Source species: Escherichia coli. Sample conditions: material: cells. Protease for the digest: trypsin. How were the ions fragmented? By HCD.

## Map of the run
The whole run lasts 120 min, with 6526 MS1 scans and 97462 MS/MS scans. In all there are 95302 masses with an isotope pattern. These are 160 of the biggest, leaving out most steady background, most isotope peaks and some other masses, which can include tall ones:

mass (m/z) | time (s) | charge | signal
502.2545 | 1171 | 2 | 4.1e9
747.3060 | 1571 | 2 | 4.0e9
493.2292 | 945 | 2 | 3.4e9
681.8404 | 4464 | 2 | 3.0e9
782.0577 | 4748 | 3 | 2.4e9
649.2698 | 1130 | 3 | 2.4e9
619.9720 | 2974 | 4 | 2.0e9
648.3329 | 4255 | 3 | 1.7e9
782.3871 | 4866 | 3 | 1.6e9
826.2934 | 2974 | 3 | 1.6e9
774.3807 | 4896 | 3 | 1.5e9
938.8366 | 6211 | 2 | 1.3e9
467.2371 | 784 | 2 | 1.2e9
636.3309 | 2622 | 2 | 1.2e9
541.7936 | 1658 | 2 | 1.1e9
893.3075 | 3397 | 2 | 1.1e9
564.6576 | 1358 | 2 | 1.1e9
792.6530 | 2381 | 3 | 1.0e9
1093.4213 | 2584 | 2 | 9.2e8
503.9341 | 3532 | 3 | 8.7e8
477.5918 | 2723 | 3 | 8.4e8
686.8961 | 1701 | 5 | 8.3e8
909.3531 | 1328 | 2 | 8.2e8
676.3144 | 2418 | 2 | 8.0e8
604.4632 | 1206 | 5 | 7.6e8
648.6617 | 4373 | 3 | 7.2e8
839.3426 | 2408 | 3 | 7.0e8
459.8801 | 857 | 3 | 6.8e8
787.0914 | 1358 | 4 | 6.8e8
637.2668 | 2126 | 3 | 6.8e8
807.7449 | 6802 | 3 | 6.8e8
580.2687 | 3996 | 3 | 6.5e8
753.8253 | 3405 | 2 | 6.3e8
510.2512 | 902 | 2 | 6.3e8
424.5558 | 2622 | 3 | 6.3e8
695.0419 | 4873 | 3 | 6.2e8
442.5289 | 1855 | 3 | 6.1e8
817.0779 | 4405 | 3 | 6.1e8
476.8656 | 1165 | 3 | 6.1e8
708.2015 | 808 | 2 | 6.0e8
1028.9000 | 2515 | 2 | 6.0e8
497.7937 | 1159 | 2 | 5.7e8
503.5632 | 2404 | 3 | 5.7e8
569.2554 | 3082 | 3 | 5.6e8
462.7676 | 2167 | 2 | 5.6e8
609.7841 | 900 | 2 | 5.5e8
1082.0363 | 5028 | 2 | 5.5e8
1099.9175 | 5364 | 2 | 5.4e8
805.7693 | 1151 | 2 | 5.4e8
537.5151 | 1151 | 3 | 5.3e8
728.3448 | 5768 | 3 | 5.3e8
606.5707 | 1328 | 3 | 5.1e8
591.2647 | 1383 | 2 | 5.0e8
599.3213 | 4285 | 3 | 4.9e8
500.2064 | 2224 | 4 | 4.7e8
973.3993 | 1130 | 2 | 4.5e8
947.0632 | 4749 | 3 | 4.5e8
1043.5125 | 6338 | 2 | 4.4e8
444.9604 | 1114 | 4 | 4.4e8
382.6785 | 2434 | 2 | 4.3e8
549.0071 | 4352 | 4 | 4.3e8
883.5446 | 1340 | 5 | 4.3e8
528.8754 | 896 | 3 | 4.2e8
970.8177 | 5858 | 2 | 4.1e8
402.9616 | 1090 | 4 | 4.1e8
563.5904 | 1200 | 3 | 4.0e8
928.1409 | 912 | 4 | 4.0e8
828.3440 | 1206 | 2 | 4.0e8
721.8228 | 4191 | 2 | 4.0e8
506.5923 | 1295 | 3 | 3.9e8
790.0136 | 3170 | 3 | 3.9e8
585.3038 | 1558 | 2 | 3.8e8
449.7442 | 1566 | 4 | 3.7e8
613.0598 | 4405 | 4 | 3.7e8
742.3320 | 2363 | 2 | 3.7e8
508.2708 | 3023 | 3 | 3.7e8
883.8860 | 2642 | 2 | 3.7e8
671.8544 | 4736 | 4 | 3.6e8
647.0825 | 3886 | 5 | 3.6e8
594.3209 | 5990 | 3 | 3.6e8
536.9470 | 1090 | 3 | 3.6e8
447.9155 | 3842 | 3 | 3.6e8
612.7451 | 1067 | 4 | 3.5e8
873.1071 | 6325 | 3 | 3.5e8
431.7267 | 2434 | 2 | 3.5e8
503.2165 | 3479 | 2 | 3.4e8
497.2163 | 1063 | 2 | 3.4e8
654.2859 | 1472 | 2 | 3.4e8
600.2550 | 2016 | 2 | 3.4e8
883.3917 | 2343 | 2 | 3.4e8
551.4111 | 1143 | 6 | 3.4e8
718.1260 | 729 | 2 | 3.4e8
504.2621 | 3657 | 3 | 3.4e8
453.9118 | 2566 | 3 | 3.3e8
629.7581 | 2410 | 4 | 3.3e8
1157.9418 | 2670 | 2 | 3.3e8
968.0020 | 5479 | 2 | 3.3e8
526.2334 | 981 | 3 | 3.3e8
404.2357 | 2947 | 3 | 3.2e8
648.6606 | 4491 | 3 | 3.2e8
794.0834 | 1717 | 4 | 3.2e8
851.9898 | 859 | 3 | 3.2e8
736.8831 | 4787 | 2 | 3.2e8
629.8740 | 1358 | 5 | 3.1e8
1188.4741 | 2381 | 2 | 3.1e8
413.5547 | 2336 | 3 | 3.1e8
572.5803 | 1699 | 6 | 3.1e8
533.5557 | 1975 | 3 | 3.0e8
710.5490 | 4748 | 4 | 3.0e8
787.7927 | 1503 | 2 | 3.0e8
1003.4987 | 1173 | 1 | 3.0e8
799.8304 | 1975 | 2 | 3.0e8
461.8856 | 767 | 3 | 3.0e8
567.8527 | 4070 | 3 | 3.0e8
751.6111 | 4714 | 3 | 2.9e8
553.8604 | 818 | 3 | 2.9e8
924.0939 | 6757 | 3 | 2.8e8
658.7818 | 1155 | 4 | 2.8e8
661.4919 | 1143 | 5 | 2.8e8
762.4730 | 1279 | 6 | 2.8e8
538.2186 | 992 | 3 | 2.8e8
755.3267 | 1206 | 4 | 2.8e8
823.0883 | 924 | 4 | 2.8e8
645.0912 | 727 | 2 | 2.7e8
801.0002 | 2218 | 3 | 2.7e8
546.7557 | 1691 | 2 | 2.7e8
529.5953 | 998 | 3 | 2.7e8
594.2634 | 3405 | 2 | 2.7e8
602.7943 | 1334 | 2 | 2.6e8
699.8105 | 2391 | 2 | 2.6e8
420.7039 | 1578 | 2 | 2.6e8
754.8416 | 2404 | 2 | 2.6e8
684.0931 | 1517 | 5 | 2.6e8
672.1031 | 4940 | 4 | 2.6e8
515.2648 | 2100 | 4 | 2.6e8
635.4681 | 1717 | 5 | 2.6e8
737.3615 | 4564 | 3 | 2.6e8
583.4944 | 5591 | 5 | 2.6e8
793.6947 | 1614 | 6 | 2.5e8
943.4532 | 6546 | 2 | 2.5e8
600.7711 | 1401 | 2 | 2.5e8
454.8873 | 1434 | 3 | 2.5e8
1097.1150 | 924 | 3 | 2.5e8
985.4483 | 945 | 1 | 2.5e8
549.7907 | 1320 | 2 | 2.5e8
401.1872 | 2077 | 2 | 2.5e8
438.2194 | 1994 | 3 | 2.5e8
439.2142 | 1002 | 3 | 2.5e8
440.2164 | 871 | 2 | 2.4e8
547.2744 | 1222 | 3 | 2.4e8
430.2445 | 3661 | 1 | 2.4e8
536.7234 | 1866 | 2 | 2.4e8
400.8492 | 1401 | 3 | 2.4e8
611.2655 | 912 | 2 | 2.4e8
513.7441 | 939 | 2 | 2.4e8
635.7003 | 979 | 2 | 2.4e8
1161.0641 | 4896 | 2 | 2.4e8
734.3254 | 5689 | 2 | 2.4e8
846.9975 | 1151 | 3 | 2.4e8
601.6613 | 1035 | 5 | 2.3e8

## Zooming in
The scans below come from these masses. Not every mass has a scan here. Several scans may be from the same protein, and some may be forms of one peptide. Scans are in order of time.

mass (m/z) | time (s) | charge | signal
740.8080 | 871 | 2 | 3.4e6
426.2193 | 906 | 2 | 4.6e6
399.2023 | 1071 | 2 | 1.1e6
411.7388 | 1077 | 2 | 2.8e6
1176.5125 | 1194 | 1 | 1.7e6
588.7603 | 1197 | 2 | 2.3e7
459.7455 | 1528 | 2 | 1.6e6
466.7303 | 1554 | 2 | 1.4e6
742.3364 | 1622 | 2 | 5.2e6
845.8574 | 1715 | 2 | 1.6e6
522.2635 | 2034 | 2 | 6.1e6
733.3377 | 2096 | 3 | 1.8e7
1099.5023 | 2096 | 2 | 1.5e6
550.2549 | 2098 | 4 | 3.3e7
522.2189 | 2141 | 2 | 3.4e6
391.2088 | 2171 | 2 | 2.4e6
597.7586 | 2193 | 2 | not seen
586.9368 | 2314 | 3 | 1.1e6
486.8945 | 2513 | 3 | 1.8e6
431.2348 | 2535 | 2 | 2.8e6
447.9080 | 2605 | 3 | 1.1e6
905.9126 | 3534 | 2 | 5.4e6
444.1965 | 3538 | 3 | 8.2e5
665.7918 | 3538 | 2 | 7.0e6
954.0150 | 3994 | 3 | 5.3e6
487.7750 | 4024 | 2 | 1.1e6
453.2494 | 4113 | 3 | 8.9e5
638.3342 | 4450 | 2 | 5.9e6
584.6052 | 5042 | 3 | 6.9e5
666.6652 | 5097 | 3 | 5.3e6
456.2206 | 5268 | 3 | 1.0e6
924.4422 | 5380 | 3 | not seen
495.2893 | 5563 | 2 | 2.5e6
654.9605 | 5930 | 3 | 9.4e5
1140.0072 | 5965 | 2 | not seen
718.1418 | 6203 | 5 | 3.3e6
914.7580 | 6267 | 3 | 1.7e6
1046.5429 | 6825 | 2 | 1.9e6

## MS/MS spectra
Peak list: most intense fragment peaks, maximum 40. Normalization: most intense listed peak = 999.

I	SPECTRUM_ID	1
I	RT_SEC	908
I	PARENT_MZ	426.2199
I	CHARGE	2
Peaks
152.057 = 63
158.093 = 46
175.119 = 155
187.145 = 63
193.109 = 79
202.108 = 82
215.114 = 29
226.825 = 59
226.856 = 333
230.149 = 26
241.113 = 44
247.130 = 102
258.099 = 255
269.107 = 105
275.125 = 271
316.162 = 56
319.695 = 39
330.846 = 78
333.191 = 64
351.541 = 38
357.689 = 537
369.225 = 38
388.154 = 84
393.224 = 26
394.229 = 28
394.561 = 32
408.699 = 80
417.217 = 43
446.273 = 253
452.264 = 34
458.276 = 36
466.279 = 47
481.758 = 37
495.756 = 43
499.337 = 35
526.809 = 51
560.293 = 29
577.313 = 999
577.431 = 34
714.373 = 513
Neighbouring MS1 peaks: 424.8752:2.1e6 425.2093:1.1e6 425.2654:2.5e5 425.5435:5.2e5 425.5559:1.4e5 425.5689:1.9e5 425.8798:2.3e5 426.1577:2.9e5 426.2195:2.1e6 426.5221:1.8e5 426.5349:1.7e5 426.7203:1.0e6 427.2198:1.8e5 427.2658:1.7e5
First choice: HHMITGR (prob. 99%)
Peak annotations:
y1-NH3+	158.093
y1+	175.119
y2-NH3+	215.114
internal-HM-CO	241.113
a2+	247.130
internal-HM	269.107
b2+	275.125
y3-NH3+	316.162
y3+	333.191
y6++	357.689
b3-H2O+	388.154
parent-H2O++	417.217
y4+	446.273
y5-NH3+	560.293
y5+	577.313
y6+	714.373

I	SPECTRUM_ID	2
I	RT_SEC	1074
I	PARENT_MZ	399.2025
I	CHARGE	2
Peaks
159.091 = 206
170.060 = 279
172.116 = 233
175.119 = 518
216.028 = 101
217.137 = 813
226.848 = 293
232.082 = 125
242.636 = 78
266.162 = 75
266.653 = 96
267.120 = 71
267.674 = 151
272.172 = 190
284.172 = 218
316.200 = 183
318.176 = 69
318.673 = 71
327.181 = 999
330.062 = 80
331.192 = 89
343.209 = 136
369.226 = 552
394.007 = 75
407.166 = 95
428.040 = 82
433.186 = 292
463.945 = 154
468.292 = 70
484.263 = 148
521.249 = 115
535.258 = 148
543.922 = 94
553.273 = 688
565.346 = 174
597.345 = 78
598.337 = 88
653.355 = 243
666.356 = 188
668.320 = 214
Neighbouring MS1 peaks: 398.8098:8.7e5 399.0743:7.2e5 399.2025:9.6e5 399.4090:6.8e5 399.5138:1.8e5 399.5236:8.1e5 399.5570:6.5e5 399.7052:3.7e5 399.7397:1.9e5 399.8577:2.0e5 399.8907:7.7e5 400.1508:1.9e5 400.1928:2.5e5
First choice: MIGPDHK (prob. 95%)
Peak annotations:
a2+	217.137
y2-H2O+	266.162
y2+	284.172
internal-GPDH	407.166
y5-H2O+	535.258
y5+	553.273
y6+	666.356

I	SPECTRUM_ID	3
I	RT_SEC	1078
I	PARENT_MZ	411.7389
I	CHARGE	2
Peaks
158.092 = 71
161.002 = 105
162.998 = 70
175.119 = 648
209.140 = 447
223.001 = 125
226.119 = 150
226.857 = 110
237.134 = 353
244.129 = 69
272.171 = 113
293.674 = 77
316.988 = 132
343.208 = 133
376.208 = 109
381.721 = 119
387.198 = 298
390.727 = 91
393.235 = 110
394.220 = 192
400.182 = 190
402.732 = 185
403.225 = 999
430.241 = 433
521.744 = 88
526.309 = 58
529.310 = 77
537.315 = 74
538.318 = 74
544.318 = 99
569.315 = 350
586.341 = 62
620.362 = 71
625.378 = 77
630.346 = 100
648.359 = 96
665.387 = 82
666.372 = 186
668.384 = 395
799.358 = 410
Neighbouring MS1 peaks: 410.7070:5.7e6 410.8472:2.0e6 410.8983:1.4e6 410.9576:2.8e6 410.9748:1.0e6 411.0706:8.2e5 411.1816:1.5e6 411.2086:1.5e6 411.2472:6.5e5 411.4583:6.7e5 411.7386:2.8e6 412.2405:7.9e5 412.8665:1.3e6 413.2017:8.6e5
First choice: RHGSLPR (prob. 95%)
Peak annotations:
y1-NH3+	158.092
y1+	175.119
y2+	272.171
parent-H2O++	402.732
parent-NH3++	403.225
y5+	529.310
a6+	620.362
b6-H2O+	630.346
b6+	648.359
y6+	666.372

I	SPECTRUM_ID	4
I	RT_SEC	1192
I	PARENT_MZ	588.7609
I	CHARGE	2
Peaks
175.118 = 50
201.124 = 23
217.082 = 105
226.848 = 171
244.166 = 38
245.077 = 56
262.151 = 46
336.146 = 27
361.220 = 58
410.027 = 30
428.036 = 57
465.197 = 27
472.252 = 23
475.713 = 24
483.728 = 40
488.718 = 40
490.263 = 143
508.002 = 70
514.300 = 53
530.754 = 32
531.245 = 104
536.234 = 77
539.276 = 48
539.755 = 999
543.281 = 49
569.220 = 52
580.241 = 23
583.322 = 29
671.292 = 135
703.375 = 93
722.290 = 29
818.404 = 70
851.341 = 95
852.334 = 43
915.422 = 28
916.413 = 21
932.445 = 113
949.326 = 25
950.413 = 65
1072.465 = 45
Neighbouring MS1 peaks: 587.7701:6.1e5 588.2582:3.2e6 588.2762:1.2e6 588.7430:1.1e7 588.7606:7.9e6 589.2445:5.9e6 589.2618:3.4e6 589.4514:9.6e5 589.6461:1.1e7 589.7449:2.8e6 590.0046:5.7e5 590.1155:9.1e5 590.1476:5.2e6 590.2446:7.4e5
First choice: DENDNVEVSR (prob. 99%)
Peak annotations:
y1+	175.118
a2+	217.082
b2+	245.077
y2+	262.151
y3+	361.220
y4-H2O+	472.252
y4+	490.263
y9++	531.245
y6+	703.375
y7+	818.404
y8-NH3+	915.422
y8+	932.445

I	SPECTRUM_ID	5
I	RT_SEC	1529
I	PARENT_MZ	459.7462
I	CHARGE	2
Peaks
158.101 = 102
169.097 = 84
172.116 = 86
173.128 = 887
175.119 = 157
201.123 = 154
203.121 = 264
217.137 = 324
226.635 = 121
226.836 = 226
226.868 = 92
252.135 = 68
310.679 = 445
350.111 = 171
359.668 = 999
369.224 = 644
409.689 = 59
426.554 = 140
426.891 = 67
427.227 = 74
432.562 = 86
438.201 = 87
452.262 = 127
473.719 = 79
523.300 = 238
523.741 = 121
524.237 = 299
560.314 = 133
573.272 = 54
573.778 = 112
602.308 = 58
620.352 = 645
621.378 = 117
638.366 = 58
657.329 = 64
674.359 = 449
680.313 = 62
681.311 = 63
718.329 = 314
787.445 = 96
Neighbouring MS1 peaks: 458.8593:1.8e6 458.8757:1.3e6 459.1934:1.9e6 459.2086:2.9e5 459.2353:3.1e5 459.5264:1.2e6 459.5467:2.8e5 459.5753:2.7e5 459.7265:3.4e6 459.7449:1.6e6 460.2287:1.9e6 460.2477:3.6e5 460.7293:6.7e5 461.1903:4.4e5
First choice: MLNSAVQR (prob. 85%)
Peak annotations:
y1+	175.119
a2+	217.137
y5+	560.314
y6-NH3+	657.329
y6+	674.359
y7+	787.445

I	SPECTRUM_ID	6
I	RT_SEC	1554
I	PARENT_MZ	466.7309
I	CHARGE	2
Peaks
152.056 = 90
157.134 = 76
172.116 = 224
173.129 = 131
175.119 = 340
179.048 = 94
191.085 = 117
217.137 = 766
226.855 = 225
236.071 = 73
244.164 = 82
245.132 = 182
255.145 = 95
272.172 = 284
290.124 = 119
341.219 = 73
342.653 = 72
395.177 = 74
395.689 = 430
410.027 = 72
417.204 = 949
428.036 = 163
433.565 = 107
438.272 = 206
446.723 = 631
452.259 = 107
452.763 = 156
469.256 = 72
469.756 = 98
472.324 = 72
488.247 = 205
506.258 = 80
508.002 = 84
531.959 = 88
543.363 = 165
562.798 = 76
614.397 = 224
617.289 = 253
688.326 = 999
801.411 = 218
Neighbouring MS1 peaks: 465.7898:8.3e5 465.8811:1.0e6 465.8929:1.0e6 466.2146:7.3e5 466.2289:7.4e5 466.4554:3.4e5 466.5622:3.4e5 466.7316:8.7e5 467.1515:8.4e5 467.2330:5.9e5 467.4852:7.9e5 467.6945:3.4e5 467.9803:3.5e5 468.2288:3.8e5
First choice: MLAESEPR (prob. 99%)
Peak annotations:
y1+	175.119
a2+	217.137
b2+	245.132
y2-NH3+	255.145
y2+	272.172
y4+	488.247
y5+	617.289
y6+	688.326
y7+	801.411

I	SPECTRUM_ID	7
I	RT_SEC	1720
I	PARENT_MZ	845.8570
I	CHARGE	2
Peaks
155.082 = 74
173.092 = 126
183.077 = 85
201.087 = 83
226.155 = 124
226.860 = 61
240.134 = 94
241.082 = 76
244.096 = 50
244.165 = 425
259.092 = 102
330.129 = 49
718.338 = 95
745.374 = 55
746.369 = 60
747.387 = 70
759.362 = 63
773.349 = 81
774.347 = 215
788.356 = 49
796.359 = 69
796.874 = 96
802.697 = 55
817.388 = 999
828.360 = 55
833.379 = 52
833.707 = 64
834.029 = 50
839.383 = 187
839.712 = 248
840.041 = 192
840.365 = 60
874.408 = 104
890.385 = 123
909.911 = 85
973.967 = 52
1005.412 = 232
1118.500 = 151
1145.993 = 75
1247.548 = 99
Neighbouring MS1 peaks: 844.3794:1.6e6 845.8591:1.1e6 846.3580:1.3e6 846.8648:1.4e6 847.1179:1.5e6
First choice: EANEEIDGDERPETS (prob. 99%)
Peak annotations:
a2+	173.092
b2-H2O+	183.077
b2+	201.087
y6+	718.338
y8+	890.385
y9+	1005.412
y10+	1118.500
y11+	1247.548

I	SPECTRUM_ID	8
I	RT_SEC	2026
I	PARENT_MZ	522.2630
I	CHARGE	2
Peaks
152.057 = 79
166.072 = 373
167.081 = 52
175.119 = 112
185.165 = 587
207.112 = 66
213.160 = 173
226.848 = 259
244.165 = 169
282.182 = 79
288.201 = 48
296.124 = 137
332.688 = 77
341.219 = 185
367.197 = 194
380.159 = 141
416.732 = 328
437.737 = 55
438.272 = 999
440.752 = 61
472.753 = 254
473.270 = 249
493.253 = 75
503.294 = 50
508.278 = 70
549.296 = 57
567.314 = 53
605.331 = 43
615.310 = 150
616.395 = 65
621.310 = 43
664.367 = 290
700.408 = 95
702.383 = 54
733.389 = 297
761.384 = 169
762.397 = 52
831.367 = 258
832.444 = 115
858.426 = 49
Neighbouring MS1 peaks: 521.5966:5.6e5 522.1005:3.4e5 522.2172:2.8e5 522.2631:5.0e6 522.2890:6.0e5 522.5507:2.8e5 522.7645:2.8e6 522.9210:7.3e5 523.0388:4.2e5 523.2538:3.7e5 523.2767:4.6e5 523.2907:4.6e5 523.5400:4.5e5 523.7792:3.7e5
First choice: ANGSVPDDLR (prob. 90%)
Peak annotations:
y1+	175.119
y2+	288.201
y5+	615.310
y8+	858.426

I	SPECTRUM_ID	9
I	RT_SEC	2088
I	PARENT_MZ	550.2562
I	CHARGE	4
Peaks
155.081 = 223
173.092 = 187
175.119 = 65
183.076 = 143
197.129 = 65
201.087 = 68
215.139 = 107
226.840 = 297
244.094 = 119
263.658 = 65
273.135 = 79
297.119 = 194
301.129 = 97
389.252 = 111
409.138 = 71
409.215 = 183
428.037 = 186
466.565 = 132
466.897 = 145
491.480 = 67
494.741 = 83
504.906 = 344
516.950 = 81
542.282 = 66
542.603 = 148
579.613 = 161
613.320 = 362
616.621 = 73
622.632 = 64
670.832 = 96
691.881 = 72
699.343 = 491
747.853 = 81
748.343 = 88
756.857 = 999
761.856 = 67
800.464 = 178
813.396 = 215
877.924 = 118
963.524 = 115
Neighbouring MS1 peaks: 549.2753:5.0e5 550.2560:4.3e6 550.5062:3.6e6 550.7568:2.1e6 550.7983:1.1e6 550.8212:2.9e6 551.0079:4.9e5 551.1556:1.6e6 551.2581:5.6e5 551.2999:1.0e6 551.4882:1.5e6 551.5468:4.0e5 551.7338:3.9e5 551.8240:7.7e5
First choice: EANEEIDGDERPETSHLTR (prob. 99%)
Peak annotations:
a2+	173.092
y1+	175.119
b2-H2O+	183.076
internal-LT-H2O	197.129
b2+	201.087
internal-LT	215.139
internal-NE	244.094
y4++	263.658
b3-H2O+	297.119
y3+	389.252
y10+++	409.215
y12+++	466.565
y12+++ M+1	466.897
y13+++	504.906
y14+++	542.603
y10++	613.320
y11++	670.832
y12++	699.343
y13-H2O++	747.853
y13-NH3++	748.343
y13++	756.857
y14++	813.396
y15++	877.924

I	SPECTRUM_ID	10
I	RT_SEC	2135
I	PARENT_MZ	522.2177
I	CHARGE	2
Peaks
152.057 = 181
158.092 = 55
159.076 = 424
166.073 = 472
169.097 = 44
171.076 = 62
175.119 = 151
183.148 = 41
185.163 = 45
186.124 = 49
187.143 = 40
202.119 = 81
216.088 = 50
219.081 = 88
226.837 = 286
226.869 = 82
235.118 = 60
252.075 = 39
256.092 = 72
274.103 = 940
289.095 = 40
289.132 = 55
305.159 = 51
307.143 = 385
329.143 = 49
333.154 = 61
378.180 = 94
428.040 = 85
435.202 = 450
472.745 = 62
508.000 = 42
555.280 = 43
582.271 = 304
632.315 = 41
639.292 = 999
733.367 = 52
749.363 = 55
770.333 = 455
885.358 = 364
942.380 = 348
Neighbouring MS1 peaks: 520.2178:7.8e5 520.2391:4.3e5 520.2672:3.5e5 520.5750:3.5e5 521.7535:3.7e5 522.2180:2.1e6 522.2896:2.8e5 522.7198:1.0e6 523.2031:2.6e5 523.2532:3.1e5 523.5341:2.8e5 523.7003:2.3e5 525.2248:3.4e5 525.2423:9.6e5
First choice: TGDMGFGAC(+57.02)K (prob. 99%)
Peak annotations:
b2+	159.076
b3-H2O+	256.092
b3+	274.103
internal-GAC(+57.02)	289.095
y2-H2O+	289.132
y2+	307.143
internal-GFGA	333.154
y3+	378.180
y4+	435.202
y5+	582.271
y6+	639.292
y7+	770.333
y8+	885.358
y9+	942.380

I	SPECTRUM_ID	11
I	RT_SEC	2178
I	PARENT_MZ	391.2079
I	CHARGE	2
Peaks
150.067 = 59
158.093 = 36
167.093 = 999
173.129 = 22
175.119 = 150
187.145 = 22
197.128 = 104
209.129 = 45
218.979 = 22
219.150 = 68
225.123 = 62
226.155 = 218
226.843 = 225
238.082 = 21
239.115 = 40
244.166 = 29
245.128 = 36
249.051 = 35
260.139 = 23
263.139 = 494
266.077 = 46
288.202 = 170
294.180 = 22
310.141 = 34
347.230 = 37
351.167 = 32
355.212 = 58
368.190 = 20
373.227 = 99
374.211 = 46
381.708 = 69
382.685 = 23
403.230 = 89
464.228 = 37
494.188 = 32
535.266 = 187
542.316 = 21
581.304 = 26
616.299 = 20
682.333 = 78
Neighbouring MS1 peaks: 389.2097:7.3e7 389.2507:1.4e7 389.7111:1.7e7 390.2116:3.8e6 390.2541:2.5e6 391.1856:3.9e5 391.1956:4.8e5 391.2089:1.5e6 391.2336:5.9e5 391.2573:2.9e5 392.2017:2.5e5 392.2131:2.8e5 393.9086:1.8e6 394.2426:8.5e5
First choice: VFAAMSR (prob. 90%)
Peak annotations:
y1-NH3+	158.093
y1+	175.119
a2+	219.150
y2-NH3+	245.128
parent-NH3++	382.685
y4+	464.228
y5+	535.266
y6+	682.333

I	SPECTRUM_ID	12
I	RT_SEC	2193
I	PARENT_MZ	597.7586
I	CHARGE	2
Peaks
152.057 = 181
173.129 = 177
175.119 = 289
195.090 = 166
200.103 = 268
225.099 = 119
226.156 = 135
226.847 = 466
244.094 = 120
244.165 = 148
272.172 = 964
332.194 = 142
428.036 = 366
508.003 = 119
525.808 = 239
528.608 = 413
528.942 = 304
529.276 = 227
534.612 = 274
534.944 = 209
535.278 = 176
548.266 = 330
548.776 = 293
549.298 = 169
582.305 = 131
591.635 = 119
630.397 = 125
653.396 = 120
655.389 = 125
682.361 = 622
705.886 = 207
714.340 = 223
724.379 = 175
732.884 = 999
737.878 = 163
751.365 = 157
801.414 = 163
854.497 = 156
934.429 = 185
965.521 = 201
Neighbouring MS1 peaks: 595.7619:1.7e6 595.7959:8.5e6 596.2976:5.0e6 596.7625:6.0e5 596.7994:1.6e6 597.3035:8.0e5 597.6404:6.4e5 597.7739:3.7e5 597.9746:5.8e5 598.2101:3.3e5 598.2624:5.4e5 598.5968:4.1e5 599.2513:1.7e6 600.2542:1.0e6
First choice: EMGYTEPDPR (prob. 90%)
Peak annotations:
y1+	175.119
y2+	272.172
y6+	714.340
y8+	934.429

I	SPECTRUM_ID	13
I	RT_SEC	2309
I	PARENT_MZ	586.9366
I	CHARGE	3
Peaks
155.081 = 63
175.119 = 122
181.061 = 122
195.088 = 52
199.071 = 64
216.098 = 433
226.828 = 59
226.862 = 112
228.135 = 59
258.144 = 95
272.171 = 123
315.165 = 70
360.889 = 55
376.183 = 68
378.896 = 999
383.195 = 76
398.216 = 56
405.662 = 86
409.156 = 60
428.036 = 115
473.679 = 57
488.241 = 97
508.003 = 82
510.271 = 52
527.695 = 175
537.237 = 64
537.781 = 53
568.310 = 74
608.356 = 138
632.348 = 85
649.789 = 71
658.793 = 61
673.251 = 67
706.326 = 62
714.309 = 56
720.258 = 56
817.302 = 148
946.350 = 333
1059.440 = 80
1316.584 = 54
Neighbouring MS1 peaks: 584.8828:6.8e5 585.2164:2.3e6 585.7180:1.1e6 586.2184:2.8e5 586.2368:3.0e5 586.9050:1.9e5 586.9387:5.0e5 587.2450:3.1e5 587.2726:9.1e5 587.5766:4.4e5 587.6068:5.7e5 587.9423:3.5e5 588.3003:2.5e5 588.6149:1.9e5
First choice: SQVQSGILPEHC(+305.07)R (prob. 80%)
Peak annotations:
y1+	175.119
b2-NH3+	199.071
b2+	216.098
internal-SGI	258.144
b3+	315.165
y5++	473.679
y9-H2O++	649.789
y9++	658.793
y10-NH3++	714.309
y3+	720.258
y5+	946.350
y6+	1059.440
y9+	1316.584

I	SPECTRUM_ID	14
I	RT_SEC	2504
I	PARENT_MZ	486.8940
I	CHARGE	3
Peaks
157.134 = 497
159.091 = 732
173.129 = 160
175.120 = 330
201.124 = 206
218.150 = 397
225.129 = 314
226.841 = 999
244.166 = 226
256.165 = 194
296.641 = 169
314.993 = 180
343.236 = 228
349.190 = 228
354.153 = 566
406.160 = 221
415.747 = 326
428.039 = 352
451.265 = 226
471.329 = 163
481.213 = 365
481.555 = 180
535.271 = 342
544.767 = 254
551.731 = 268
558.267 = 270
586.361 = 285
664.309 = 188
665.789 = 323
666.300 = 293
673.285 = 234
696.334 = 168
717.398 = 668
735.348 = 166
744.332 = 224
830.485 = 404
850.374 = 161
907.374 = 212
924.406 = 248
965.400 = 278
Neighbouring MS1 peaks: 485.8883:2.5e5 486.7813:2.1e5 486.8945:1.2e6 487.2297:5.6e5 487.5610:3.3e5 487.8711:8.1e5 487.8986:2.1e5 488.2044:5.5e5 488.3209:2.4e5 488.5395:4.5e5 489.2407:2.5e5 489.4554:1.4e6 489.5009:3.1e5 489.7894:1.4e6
First choice: KDLHDDAEWMAK (prob. 99%)
Peak annotations:
imm W	159.091
y2-NH3+	201.124
y2+	218.150
b5-NH3++	296.641
y3+	349.190
b6-NH3++	354.153
parent-NH3+++	481.213
y4+	535.271
y9++	551.731
y5+	664.309
y11++	665.789
y6+	735.348
y7+	850.374
b8-NH3+	907.374
b8+	924.406
y8+	965.400

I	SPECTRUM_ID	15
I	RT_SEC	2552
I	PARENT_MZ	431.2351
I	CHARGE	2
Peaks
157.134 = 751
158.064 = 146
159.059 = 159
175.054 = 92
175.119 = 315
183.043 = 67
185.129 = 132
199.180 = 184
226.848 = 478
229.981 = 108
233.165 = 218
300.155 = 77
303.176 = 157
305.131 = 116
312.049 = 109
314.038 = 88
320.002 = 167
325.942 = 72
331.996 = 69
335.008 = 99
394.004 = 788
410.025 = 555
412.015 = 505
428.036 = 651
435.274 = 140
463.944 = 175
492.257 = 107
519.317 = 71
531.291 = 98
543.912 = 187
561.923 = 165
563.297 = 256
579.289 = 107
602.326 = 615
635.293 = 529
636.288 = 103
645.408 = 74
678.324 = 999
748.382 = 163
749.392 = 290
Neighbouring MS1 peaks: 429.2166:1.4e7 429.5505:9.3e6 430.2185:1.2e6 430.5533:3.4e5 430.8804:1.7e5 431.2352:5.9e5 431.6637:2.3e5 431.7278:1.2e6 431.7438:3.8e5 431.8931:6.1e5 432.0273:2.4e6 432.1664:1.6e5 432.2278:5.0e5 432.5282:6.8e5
First choice: ILGMNSAR (prob. 90%)
Peak annotations:
y1+	175.119
a2+	199.180
y6+	635.293
y7+	748.382

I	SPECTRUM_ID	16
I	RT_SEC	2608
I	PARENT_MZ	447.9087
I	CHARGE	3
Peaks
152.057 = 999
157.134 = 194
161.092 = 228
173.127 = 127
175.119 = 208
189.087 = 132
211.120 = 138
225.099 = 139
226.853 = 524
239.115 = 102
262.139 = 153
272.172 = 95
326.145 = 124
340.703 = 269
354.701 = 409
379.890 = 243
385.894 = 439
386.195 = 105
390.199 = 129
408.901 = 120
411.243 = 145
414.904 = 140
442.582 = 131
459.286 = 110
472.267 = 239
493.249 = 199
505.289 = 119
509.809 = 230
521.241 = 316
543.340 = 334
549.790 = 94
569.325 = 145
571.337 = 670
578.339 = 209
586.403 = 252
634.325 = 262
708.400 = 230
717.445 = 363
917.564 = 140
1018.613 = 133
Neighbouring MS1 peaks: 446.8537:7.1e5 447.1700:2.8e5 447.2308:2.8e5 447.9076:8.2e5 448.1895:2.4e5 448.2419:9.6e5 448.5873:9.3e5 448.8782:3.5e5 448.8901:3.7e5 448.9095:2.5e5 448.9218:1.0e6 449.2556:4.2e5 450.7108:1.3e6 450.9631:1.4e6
First choice: ARPFVHIMQDK (prob. 99%)
Peak annotations:
b2-NH3+	211.120
y2+	262.139
b6++	354.701
y6++	386.195
y3+	390.199
b7++	411.243
b4+	472.267
y4+	521.241
a5+	543.340
b5+	571.337
y5+	634.325
b6+	708.400

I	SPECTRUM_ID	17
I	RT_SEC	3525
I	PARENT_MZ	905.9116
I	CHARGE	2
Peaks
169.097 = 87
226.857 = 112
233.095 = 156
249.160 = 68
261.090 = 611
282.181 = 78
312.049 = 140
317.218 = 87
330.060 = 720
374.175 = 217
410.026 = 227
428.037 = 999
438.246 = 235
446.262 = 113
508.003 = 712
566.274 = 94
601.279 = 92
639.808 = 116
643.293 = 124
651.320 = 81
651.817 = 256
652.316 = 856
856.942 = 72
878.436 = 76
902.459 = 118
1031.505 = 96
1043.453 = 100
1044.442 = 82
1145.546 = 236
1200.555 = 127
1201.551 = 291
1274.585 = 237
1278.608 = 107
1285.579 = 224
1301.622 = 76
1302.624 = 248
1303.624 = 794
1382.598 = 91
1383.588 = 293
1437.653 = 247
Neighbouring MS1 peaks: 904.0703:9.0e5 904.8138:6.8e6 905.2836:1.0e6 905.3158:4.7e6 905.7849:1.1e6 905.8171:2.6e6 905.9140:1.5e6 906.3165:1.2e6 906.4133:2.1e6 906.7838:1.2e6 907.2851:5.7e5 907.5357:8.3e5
First choice: MEIYENENDQVEAVK (prob. 99%)
Peak annotations:
a2+	233.095
b2+	261.090
y3+	317.218
b3+	374.175
y4+	446.262
y8+	902.459
y9+	1031.505
y10+	1145.546
y11+	1274.585
y12+	1437.653

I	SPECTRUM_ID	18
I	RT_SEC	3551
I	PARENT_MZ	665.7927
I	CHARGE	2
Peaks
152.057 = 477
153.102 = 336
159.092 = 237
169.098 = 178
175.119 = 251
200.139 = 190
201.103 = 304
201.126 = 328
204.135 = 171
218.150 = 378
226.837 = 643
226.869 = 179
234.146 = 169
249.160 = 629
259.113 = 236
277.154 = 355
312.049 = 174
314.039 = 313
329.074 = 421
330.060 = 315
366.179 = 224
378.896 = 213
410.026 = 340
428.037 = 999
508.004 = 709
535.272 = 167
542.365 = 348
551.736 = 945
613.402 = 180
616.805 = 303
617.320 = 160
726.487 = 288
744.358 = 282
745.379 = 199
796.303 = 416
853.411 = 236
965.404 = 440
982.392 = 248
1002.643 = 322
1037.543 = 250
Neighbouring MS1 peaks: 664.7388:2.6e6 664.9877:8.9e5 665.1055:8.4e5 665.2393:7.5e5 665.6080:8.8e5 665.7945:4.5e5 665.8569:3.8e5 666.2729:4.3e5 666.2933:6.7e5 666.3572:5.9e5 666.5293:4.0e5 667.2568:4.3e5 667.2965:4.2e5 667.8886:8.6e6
Relative to scan 14, the neutral mass is about 128.09 Da lighter. The peaks in common include scan 14's y2+, y4+, y8+ and y9++.
First choice: DLHDDAEWMAK (prob. 99%)
Peak annotations:
imm W	159.092
y2-H2O+	200.139
a2+	201.126
y2+	218.150
b3+	366.179
y4+	535.272
y9++	551.736
y8+	965.404
b8+	982.392

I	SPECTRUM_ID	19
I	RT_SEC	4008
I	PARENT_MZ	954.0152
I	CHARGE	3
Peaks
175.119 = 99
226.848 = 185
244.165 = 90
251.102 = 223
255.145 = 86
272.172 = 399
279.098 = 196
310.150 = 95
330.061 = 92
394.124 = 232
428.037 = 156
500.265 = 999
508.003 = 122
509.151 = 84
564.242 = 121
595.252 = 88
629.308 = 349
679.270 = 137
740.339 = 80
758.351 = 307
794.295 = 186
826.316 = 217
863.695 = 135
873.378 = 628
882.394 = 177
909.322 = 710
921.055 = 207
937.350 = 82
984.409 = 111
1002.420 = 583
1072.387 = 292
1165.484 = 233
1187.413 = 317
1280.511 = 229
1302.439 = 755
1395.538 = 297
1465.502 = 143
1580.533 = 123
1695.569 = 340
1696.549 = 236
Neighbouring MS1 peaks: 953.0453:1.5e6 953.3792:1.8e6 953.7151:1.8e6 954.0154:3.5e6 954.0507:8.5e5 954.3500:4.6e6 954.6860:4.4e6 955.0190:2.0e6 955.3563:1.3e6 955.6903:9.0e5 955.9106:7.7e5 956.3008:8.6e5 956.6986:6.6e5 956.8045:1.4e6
First choice: RYEDDDDYDDYDDYEDEEPMPR (prob. 99%)
Peak annotations:
y1+	175.119
internal-DY-CO	251.102
y2-NH3+	255.145
y2+	272.172
internal-DY	279.098
internal-DDY	394.124
y4+	500.265
internal-DDDY	509.151
b4+	564.242
y5+	629.308
b5+	679.270
y6-H2O+	740.339
y6+	758.351
b6+	794.295
y7+	873.378
b7+	909.322
y8-H2O+	984.409
y8+	1002.420
b8+	1072.387
y9+	1165.484
b9+	1187.413
y10+	1280.511
b10+	1302.439
y11+	1395.538
b11+	1465.502
b12+	1580.533
b13+	1695.569

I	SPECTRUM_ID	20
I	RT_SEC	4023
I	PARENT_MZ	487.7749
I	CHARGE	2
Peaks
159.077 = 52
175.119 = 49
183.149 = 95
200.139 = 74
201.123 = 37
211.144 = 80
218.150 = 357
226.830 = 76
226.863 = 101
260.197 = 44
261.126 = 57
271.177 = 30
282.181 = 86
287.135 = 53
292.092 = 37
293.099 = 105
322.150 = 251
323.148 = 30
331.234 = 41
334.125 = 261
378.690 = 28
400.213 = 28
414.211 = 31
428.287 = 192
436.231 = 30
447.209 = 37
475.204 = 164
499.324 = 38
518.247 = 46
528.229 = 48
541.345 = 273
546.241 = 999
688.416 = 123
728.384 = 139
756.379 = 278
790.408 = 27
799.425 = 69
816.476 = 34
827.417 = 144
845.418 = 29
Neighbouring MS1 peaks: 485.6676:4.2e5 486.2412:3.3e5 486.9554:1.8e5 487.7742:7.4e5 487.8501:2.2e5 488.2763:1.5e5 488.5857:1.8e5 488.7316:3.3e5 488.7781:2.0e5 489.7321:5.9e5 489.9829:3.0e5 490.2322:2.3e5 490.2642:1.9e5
First choice: SAQFPVLGR (prob. 90%)
Peak annotations:
b2+	159.077
y1+	175.119
y5++	271.177
b3+	287.135
y5+	541.345
y6+	688.416
y7+	816.476

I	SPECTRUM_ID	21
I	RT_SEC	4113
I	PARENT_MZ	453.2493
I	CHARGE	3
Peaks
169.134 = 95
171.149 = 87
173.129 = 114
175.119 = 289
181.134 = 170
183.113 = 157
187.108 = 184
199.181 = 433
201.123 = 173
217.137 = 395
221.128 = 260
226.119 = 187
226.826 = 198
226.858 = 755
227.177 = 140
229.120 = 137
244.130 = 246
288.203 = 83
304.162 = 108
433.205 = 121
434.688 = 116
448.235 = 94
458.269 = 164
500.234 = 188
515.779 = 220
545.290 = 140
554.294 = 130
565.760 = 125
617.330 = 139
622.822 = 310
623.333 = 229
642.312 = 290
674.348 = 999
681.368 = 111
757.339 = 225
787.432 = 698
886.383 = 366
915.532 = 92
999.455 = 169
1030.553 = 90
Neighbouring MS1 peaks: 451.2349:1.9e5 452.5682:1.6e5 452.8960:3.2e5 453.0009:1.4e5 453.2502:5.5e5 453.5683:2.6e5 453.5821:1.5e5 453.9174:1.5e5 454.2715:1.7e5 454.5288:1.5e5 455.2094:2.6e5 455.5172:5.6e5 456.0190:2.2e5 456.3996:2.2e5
First choice: LDVDKLGALEER (prob. 99%)
Peak annotations:
y1+	175.119
a2+	201.123
b2+	229.120
y2+	304.162
y3+	433.205
y8++	458.269
y9++	515.779
y5+	617.330
y11++	622.822
y6+	674.348
y7+	787.432
y8+	915.532
y9+	1030.553

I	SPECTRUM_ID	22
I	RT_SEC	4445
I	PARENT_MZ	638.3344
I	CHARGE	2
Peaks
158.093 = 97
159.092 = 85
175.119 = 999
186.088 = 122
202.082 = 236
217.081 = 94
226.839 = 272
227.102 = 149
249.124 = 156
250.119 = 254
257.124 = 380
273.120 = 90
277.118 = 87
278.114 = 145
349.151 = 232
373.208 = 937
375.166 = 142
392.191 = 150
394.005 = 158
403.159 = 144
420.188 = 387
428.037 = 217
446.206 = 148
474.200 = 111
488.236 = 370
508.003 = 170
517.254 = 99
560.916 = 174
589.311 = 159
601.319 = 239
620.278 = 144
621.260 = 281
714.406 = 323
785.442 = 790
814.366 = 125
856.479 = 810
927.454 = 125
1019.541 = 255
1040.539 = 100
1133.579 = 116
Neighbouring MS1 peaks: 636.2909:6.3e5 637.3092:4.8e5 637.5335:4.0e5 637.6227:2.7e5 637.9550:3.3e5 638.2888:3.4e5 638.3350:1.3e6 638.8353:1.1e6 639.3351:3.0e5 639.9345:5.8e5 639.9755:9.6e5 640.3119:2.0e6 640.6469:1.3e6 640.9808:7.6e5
First choice: AANYAALIDPEK (prob. 99%)
Peak annotations:
internal-AN-CO	158.093
internal-AN	186.088
internal-PE	227.102
internal-NY-CO	250.119
b3+	257.124
internal-NY	278.114
internal-ANY	349.151
y3+	373.208
a4+	392.191
b4-NH3+	403.159
b4+	420.188
b5-NH3+	474.200
y4+	488.236
y5+	601.319
y6+	714.406
y7+	785.442
y8+	856.479
y9+	1019.541
y10+	1133.579

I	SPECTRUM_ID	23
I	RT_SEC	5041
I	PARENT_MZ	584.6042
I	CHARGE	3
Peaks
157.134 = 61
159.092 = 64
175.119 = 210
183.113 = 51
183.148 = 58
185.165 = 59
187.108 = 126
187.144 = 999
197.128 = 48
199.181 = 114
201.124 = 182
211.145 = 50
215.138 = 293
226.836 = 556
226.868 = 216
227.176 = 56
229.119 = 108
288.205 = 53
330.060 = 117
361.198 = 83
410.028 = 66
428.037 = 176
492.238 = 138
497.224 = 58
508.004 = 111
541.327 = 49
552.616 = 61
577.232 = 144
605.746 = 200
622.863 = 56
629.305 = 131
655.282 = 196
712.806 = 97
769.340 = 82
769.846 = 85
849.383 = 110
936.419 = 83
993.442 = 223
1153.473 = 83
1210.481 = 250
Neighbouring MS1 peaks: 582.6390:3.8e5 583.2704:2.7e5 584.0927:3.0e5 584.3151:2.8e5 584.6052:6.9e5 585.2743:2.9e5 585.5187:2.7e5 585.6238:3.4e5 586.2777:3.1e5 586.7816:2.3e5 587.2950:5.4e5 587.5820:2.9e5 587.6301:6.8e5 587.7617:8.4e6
First choice: TILDVGC(+57.02)GSGYHMWR (prob. 99%)
Peak annotations:
imm W	159.092
y1+	175.119
a2+	187.144
b2-H2O+	197.128
internal-IL-CO	199.181
internal-LD-CO	201.124
b2+	215.138
internal-IL	227.176
internal-LD	229.119
y2+	361.198
y3+	492.238
y8++	497.224
y9++	577.232
y10++	605.746
y4+	629.305
y11++	655.282
y12++	712.806
y13++	769.340
y13++ M+1	769.846
y6+	849.383
y7+	936.419
y8+	993.442
y9+	1153.473
y10+	1210.481

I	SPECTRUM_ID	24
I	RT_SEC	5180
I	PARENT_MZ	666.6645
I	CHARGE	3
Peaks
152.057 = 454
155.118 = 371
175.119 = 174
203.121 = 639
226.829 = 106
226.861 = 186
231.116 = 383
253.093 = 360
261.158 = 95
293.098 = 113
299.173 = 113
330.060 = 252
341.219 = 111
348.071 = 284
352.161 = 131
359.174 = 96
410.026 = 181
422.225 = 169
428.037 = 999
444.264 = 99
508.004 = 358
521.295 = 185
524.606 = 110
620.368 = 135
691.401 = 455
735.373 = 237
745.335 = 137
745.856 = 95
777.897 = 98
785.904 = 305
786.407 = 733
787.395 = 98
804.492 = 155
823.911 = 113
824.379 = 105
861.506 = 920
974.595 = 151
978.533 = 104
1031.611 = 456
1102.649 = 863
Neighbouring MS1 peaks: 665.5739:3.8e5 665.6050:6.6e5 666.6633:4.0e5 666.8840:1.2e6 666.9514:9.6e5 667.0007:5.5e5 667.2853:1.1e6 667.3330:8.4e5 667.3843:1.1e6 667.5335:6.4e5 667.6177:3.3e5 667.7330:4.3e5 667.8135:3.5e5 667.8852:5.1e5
First choice: DHVTLGEMHSGLDFAAAVK (prob. 60%)
Peak annotations:
b2+	253.093
b3+	352.161
y16++	823.911
y10+	978.533
Apparently also in the isolation window: VMAGLGIAVVSTSK [z=2] - b2+ 231.116, b4+ 359.174, y4+ 422.225, y5+ 521.295, y7+ 691.401, y9+ 861.506, y11+ 1031.611, y12+ 1102.649

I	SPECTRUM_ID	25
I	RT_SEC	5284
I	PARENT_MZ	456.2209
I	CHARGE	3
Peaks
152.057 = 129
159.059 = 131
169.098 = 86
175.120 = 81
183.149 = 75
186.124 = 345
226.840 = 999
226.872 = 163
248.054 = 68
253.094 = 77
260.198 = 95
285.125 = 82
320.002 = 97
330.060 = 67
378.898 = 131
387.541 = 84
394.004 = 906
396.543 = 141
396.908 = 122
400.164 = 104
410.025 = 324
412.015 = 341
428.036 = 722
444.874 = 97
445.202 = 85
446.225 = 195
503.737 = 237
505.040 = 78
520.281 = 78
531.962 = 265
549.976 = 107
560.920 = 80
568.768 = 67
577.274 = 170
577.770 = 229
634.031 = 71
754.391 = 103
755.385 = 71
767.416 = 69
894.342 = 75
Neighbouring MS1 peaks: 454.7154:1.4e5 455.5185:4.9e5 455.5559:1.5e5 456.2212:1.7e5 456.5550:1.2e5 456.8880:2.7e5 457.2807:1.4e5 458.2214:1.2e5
First choice: NVFDHAYEMLK (prob. 95%)
Peak annotations:
a2+	186.124
y2+	260.198
y7++	446.225
y8++	503.737
y4+	520.281
y9++	577.274
y9++ M+1	577.770

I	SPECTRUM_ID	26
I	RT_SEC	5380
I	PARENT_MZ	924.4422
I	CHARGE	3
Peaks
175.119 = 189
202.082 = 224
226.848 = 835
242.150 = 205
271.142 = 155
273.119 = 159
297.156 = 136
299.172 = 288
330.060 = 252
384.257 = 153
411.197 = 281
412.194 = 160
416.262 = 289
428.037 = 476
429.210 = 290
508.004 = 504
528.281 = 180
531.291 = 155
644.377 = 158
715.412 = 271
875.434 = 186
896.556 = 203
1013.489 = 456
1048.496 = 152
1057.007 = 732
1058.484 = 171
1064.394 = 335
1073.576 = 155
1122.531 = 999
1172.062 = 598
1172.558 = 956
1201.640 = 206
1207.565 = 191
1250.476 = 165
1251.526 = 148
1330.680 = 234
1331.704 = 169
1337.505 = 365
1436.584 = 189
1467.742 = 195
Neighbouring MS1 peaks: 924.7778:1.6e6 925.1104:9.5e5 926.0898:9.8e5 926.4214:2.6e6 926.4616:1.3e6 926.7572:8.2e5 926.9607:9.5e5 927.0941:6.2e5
First choice: GVNSAVMSGGSVEEHEQNMLALDVAAR (prob. 99%)
Peak annotations:
y1+	175.119
internal-NS	202.082
internal-VAA	242.150
b3+	271.142
internal-NSA	273.119
b5-H2O+	411.197
y4+	416.262
b5+	429.210
b6+	528.281
y5+	531.291
y6+	644.377
y7+	715.412
y19++	1013.489
y20-NH3++	1048.496
y20++	1057.007
y10+	1073.576
y21++	1122.531
y22++	1172.062
y22++ M+1	1172.558
y11+	1201.640
y23++	1207.565
y12+	1330.680
y13+	1467.742

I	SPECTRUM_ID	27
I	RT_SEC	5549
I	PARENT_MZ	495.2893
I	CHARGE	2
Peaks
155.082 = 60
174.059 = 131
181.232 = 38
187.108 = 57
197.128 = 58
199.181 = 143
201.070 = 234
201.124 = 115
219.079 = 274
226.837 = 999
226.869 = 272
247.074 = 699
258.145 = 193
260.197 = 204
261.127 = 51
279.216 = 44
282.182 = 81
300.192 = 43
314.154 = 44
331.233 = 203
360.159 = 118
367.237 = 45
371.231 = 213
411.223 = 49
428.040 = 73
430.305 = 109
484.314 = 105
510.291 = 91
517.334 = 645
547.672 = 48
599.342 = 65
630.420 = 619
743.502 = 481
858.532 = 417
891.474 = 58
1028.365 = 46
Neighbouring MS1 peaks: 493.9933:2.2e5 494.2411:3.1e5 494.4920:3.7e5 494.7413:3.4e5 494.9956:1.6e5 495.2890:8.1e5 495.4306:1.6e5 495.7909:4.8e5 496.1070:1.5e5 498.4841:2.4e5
First choice: MDIISVALK (prob. 99%)
Peak annotations:
internal-SV	187.108
internal-IS	201.124
a2+	219.079
b2+	247.074
internal-SVA	258.145
y2+	260.197
internal-ISV-H2O	282.182
internal-ISV	300.192
y3+	331.233
b3+	360.159
internal-ISVA	371.231
y4+	430.305
y5+	517.334
y6+	630.420
y7+	743.502
y8+	858.532

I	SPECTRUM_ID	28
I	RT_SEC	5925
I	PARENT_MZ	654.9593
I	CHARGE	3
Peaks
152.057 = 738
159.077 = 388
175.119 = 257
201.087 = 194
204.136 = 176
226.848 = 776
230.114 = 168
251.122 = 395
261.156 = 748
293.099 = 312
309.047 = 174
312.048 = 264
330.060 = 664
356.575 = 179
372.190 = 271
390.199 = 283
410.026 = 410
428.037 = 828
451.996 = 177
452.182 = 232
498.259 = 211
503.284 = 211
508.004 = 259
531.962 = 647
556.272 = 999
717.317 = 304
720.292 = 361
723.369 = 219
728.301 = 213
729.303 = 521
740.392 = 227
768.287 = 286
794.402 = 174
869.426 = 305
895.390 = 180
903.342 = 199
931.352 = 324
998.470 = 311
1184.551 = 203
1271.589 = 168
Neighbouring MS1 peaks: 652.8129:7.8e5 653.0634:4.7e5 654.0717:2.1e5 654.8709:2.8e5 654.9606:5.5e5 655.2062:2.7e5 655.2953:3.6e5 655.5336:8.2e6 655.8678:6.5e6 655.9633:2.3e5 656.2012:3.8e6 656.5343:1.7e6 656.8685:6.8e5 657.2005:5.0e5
First choice: SAAEFDASWEEEIWHR (prob. 99%)
Peak annotations:
b2+	159.077
y1+	175.119
b3+	230.114
y3+	498.259
y5+	740.392
y6+	869.426
y7+	998.470
y8+	1184.551
y9+	1271.589

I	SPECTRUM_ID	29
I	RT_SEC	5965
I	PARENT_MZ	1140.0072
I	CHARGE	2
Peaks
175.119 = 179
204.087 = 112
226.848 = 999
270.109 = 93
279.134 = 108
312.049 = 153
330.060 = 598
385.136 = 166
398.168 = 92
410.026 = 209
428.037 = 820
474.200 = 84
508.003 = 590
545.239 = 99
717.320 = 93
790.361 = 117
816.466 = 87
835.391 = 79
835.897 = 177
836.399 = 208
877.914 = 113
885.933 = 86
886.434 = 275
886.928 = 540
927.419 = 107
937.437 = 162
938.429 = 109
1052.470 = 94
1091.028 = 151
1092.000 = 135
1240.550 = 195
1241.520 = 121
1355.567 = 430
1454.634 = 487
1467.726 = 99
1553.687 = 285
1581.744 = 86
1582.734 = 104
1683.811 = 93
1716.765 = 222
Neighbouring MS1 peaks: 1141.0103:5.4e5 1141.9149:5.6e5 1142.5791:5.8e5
First choice: EGAASFYVVDTSDFGNSGNWR (prob. 90%)
Peak annotations:
y1+	175.119
b5-H2O+	398.168
b6-H2O+	545.239
y7+	790.361
y8+	937.437
y12+	1355.567
y13+	1454.634
y15+	1716.765

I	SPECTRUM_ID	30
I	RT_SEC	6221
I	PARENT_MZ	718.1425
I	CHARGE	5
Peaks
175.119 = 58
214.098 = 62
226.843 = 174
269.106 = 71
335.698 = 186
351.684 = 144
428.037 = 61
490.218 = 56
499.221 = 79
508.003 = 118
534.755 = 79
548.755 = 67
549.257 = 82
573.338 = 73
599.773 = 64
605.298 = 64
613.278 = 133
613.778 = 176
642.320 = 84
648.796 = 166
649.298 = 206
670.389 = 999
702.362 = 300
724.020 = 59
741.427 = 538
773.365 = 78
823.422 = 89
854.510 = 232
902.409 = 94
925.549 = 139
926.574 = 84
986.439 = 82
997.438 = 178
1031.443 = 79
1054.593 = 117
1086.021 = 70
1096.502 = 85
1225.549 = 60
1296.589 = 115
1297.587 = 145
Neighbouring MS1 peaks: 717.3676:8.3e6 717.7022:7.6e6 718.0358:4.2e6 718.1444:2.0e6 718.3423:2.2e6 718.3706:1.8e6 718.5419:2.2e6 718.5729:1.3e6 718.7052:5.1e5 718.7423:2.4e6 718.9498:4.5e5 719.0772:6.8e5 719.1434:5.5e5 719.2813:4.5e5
First choice: MHQFDKVEMVQIVRPEDSMAALEEMTGHAEK (prob. 60%)
Peak annotations:
b2+	269.106
y11-NH3++	599.773
y6+	642.320
b18+++	724.020
y7+	773.365
y8+	902.409
b8-H2O+	997.438
y9+	1031.443
Apparently also in the isolation window: GPLDHDGFSAVEAIAPGVIER [z=3] - y1+ 175.119, y5+ 573.338, y6+ 670.389, y7+ 741.427, y8+ 854.510, y9+ 925.549, y10+ 1054.593, b11+ 1096.502, b12+ 1225.549, b13+ 1296.589

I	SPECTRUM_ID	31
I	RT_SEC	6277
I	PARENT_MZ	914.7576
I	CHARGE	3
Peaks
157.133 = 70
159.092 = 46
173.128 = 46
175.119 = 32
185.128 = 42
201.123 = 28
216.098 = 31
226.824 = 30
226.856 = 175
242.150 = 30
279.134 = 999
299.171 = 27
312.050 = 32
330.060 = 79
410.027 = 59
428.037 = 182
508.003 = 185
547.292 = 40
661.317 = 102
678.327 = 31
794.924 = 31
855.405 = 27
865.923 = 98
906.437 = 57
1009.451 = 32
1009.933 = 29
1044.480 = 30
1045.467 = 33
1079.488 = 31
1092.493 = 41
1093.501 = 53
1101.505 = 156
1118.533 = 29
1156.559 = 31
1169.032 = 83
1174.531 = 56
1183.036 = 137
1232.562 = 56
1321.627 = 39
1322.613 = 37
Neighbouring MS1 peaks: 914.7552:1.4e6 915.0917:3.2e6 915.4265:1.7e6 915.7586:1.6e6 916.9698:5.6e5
First choice: ALSQFMLDLHTEQHGYSENYVPY (prob. 90%)
Peak annotations:
a2+	157.133
internal-LS-CO	173.128
b2+	185.128
internal-LS	201.123
internal-SQ	216.098
y2+	279.134
b5+	547.292
b6+	678.327
b8+	906.437
b18++	1044.480
b19-H2O++	1092.493
b19++	1101.505
b20-NH3++	1174.531
b20++	1183.036
b21++	1232.562

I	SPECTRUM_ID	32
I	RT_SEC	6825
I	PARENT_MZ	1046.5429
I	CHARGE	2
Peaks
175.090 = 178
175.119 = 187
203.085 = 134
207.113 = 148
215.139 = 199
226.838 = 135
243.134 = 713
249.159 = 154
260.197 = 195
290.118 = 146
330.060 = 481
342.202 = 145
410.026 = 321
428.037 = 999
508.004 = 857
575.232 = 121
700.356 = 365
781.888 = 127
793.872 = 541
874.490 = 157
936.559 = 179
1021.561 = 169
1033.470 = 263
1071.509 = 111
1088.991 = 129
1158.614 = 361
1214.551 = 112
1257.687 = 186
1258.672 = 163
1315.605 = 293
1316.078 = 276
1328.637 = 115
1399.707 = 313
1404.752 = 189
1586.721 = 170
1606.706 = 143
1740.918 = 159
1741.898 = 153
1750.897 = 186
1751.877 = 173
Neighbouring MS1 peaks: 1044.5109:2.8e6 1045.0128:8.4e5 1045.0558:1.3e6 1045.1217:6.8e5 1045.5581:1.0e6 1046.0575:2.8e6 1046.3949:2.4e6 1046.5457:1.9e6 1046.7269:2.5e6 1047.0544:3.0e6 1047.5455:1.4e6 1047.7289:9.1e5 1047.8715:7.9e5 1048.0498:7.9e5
First choice: IEVPEVLRPYMNGLEYIG (prob. 60%)
Peak annotations:
a2+	215.139
b2+	243.134
b3+	342.202
b8+	936.559
b15+	1740.918
y15+	1750.897

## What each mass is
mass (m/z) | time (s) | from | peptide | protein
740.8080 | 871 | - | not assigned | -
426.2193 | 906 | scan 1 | HHMITGR | gss
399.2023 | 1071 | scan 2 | MIGPDHK | creA
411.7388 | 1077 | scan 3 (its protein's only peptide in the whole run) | RHGSLPR | Uncharacterized protein (Q9ZGU2) (rests on one peptide)
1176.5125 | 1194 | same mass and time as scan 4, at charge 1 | DENDNVEVSR | serS
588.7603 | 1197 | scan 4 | DENDNVEVSR | serS
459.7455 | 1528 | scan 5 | MLNSAVQR | -
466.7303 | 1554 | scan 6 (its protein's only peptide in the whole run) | MLAESEPR | trhO (rests on one peptide)
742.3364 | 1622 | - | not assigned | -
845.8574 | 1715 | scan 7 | EANEEIDGDERPETS | yfeX
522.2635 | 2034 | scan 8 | ANGSVPDDLR | tesB
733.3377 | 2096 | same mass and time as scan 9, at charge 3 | EANEEIDGDERPETSHLTR | yfeX
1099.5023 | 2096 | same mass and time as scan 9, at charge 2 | EANEEIDGDERPETSHLTR | yfeX
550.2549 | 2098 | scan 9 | EANEEIDGDERPETSHLTR | yfeX
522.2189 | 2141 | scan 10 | TGDMGFGAC(+57.02)K | serS
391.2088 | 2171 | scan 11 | VFAAMSR | thrA
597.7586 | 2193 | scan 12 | EMGYTEPDPR | thrA
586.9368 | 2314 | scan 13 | SQVQSGILPEHC(+305.07)R (uncertain) | yfeX, if the peptide is right
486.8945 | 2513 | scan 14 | KDLHDDAEWMAK | nfsB
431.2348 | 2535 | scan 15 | ILGMNSAR | yfgD
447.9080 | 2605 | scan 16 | ARPFVHIMQDK | gss
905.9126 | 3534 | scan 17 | MEIYENENDQVEAVK | yfgM
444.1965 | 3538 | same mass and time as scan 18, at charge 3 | DLHDDAEWMAK | nfsB
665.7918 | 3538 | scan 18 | DLHDDAEWMAK | nfsB
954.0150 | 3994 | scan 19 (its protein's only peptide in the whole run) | RYEDDDDYDDYDDYEDEEPMPR | mrcB (rests on one peptide)
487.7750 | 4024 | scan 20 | SAQFPVLGR | -
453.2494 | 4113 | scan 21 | LDVDKLGALEER | serS
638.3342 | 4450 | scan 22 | AANYAALIDPEK | -
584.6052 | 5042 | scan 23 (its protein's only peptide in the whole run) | TILDVGC(+57.02)GSGYHMWR | cmoB (rests on one peptide)
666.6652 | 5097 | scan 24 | DHVTLGEMHSGLDFAAAVK (uncertain) | serS, if the peptide is right
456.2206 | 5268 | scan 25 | NVFDHAYEMLK | -
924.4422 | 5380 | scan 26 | GVNSAVMSGGSVEEHEQNMLALDVAAR | -
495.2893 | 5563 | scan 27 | MDIISVALK | nfsB
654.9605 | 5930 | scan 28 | SAAEFDASWEEEIWHR | -
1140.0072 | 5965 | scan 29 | EGAASFYVVDTSDFGNSGNWR | ydgH
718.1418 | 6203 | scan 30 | MHQFDKVEMVQIVRPEDSMAALEEMTGHAEK (uncertain) | serS, if the peptide is right
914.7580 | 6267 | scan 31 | ALSQFMLDLHTEQHGYSENYVPY | serS
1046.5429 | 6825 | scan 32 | IEVPEVLRPYMNGLEYIG (uncertain) | serS, if the peptide is right

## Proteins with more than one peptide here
- Scans 1 and 16: 2 peptides of Bifunctional glutathionylspermidine synthetase/amidase (gss, P0AES0). These scans cover residues 310-316 and 378-388 of its 619 residues.
- Scans 4, 10, 21 and 31: 4 peptides of Serine--tRNA ligase (serS, P0A8L3). These scans cover residues 25-36, 116-125, 175-197 and 330-339 of its 430 residues. Scans 24, 30 and 32 may belong here too.
- Scans 7 and 9: 2 peptides of Dye-decolorizing peroxidase YfeX (yfeX, P76536). These scans cover residues 200-218 of its 299 residues. Scan 13 may belong here too.
- Scans 11 and 12: 2 peptides of Bifunctional aspartokinase/homoserine dehydrogenase 1 (thrA, P00561). These scans cover residues 335-341 and 662-671 of its 820 residues.
- Scans 14, 18 and 27: 3 peptides of Oxygen-insensitive NAD(P)H nitroreductase (nfsB, P38489). These scans cover residues 1-9 and 130-141 of its 217 residues.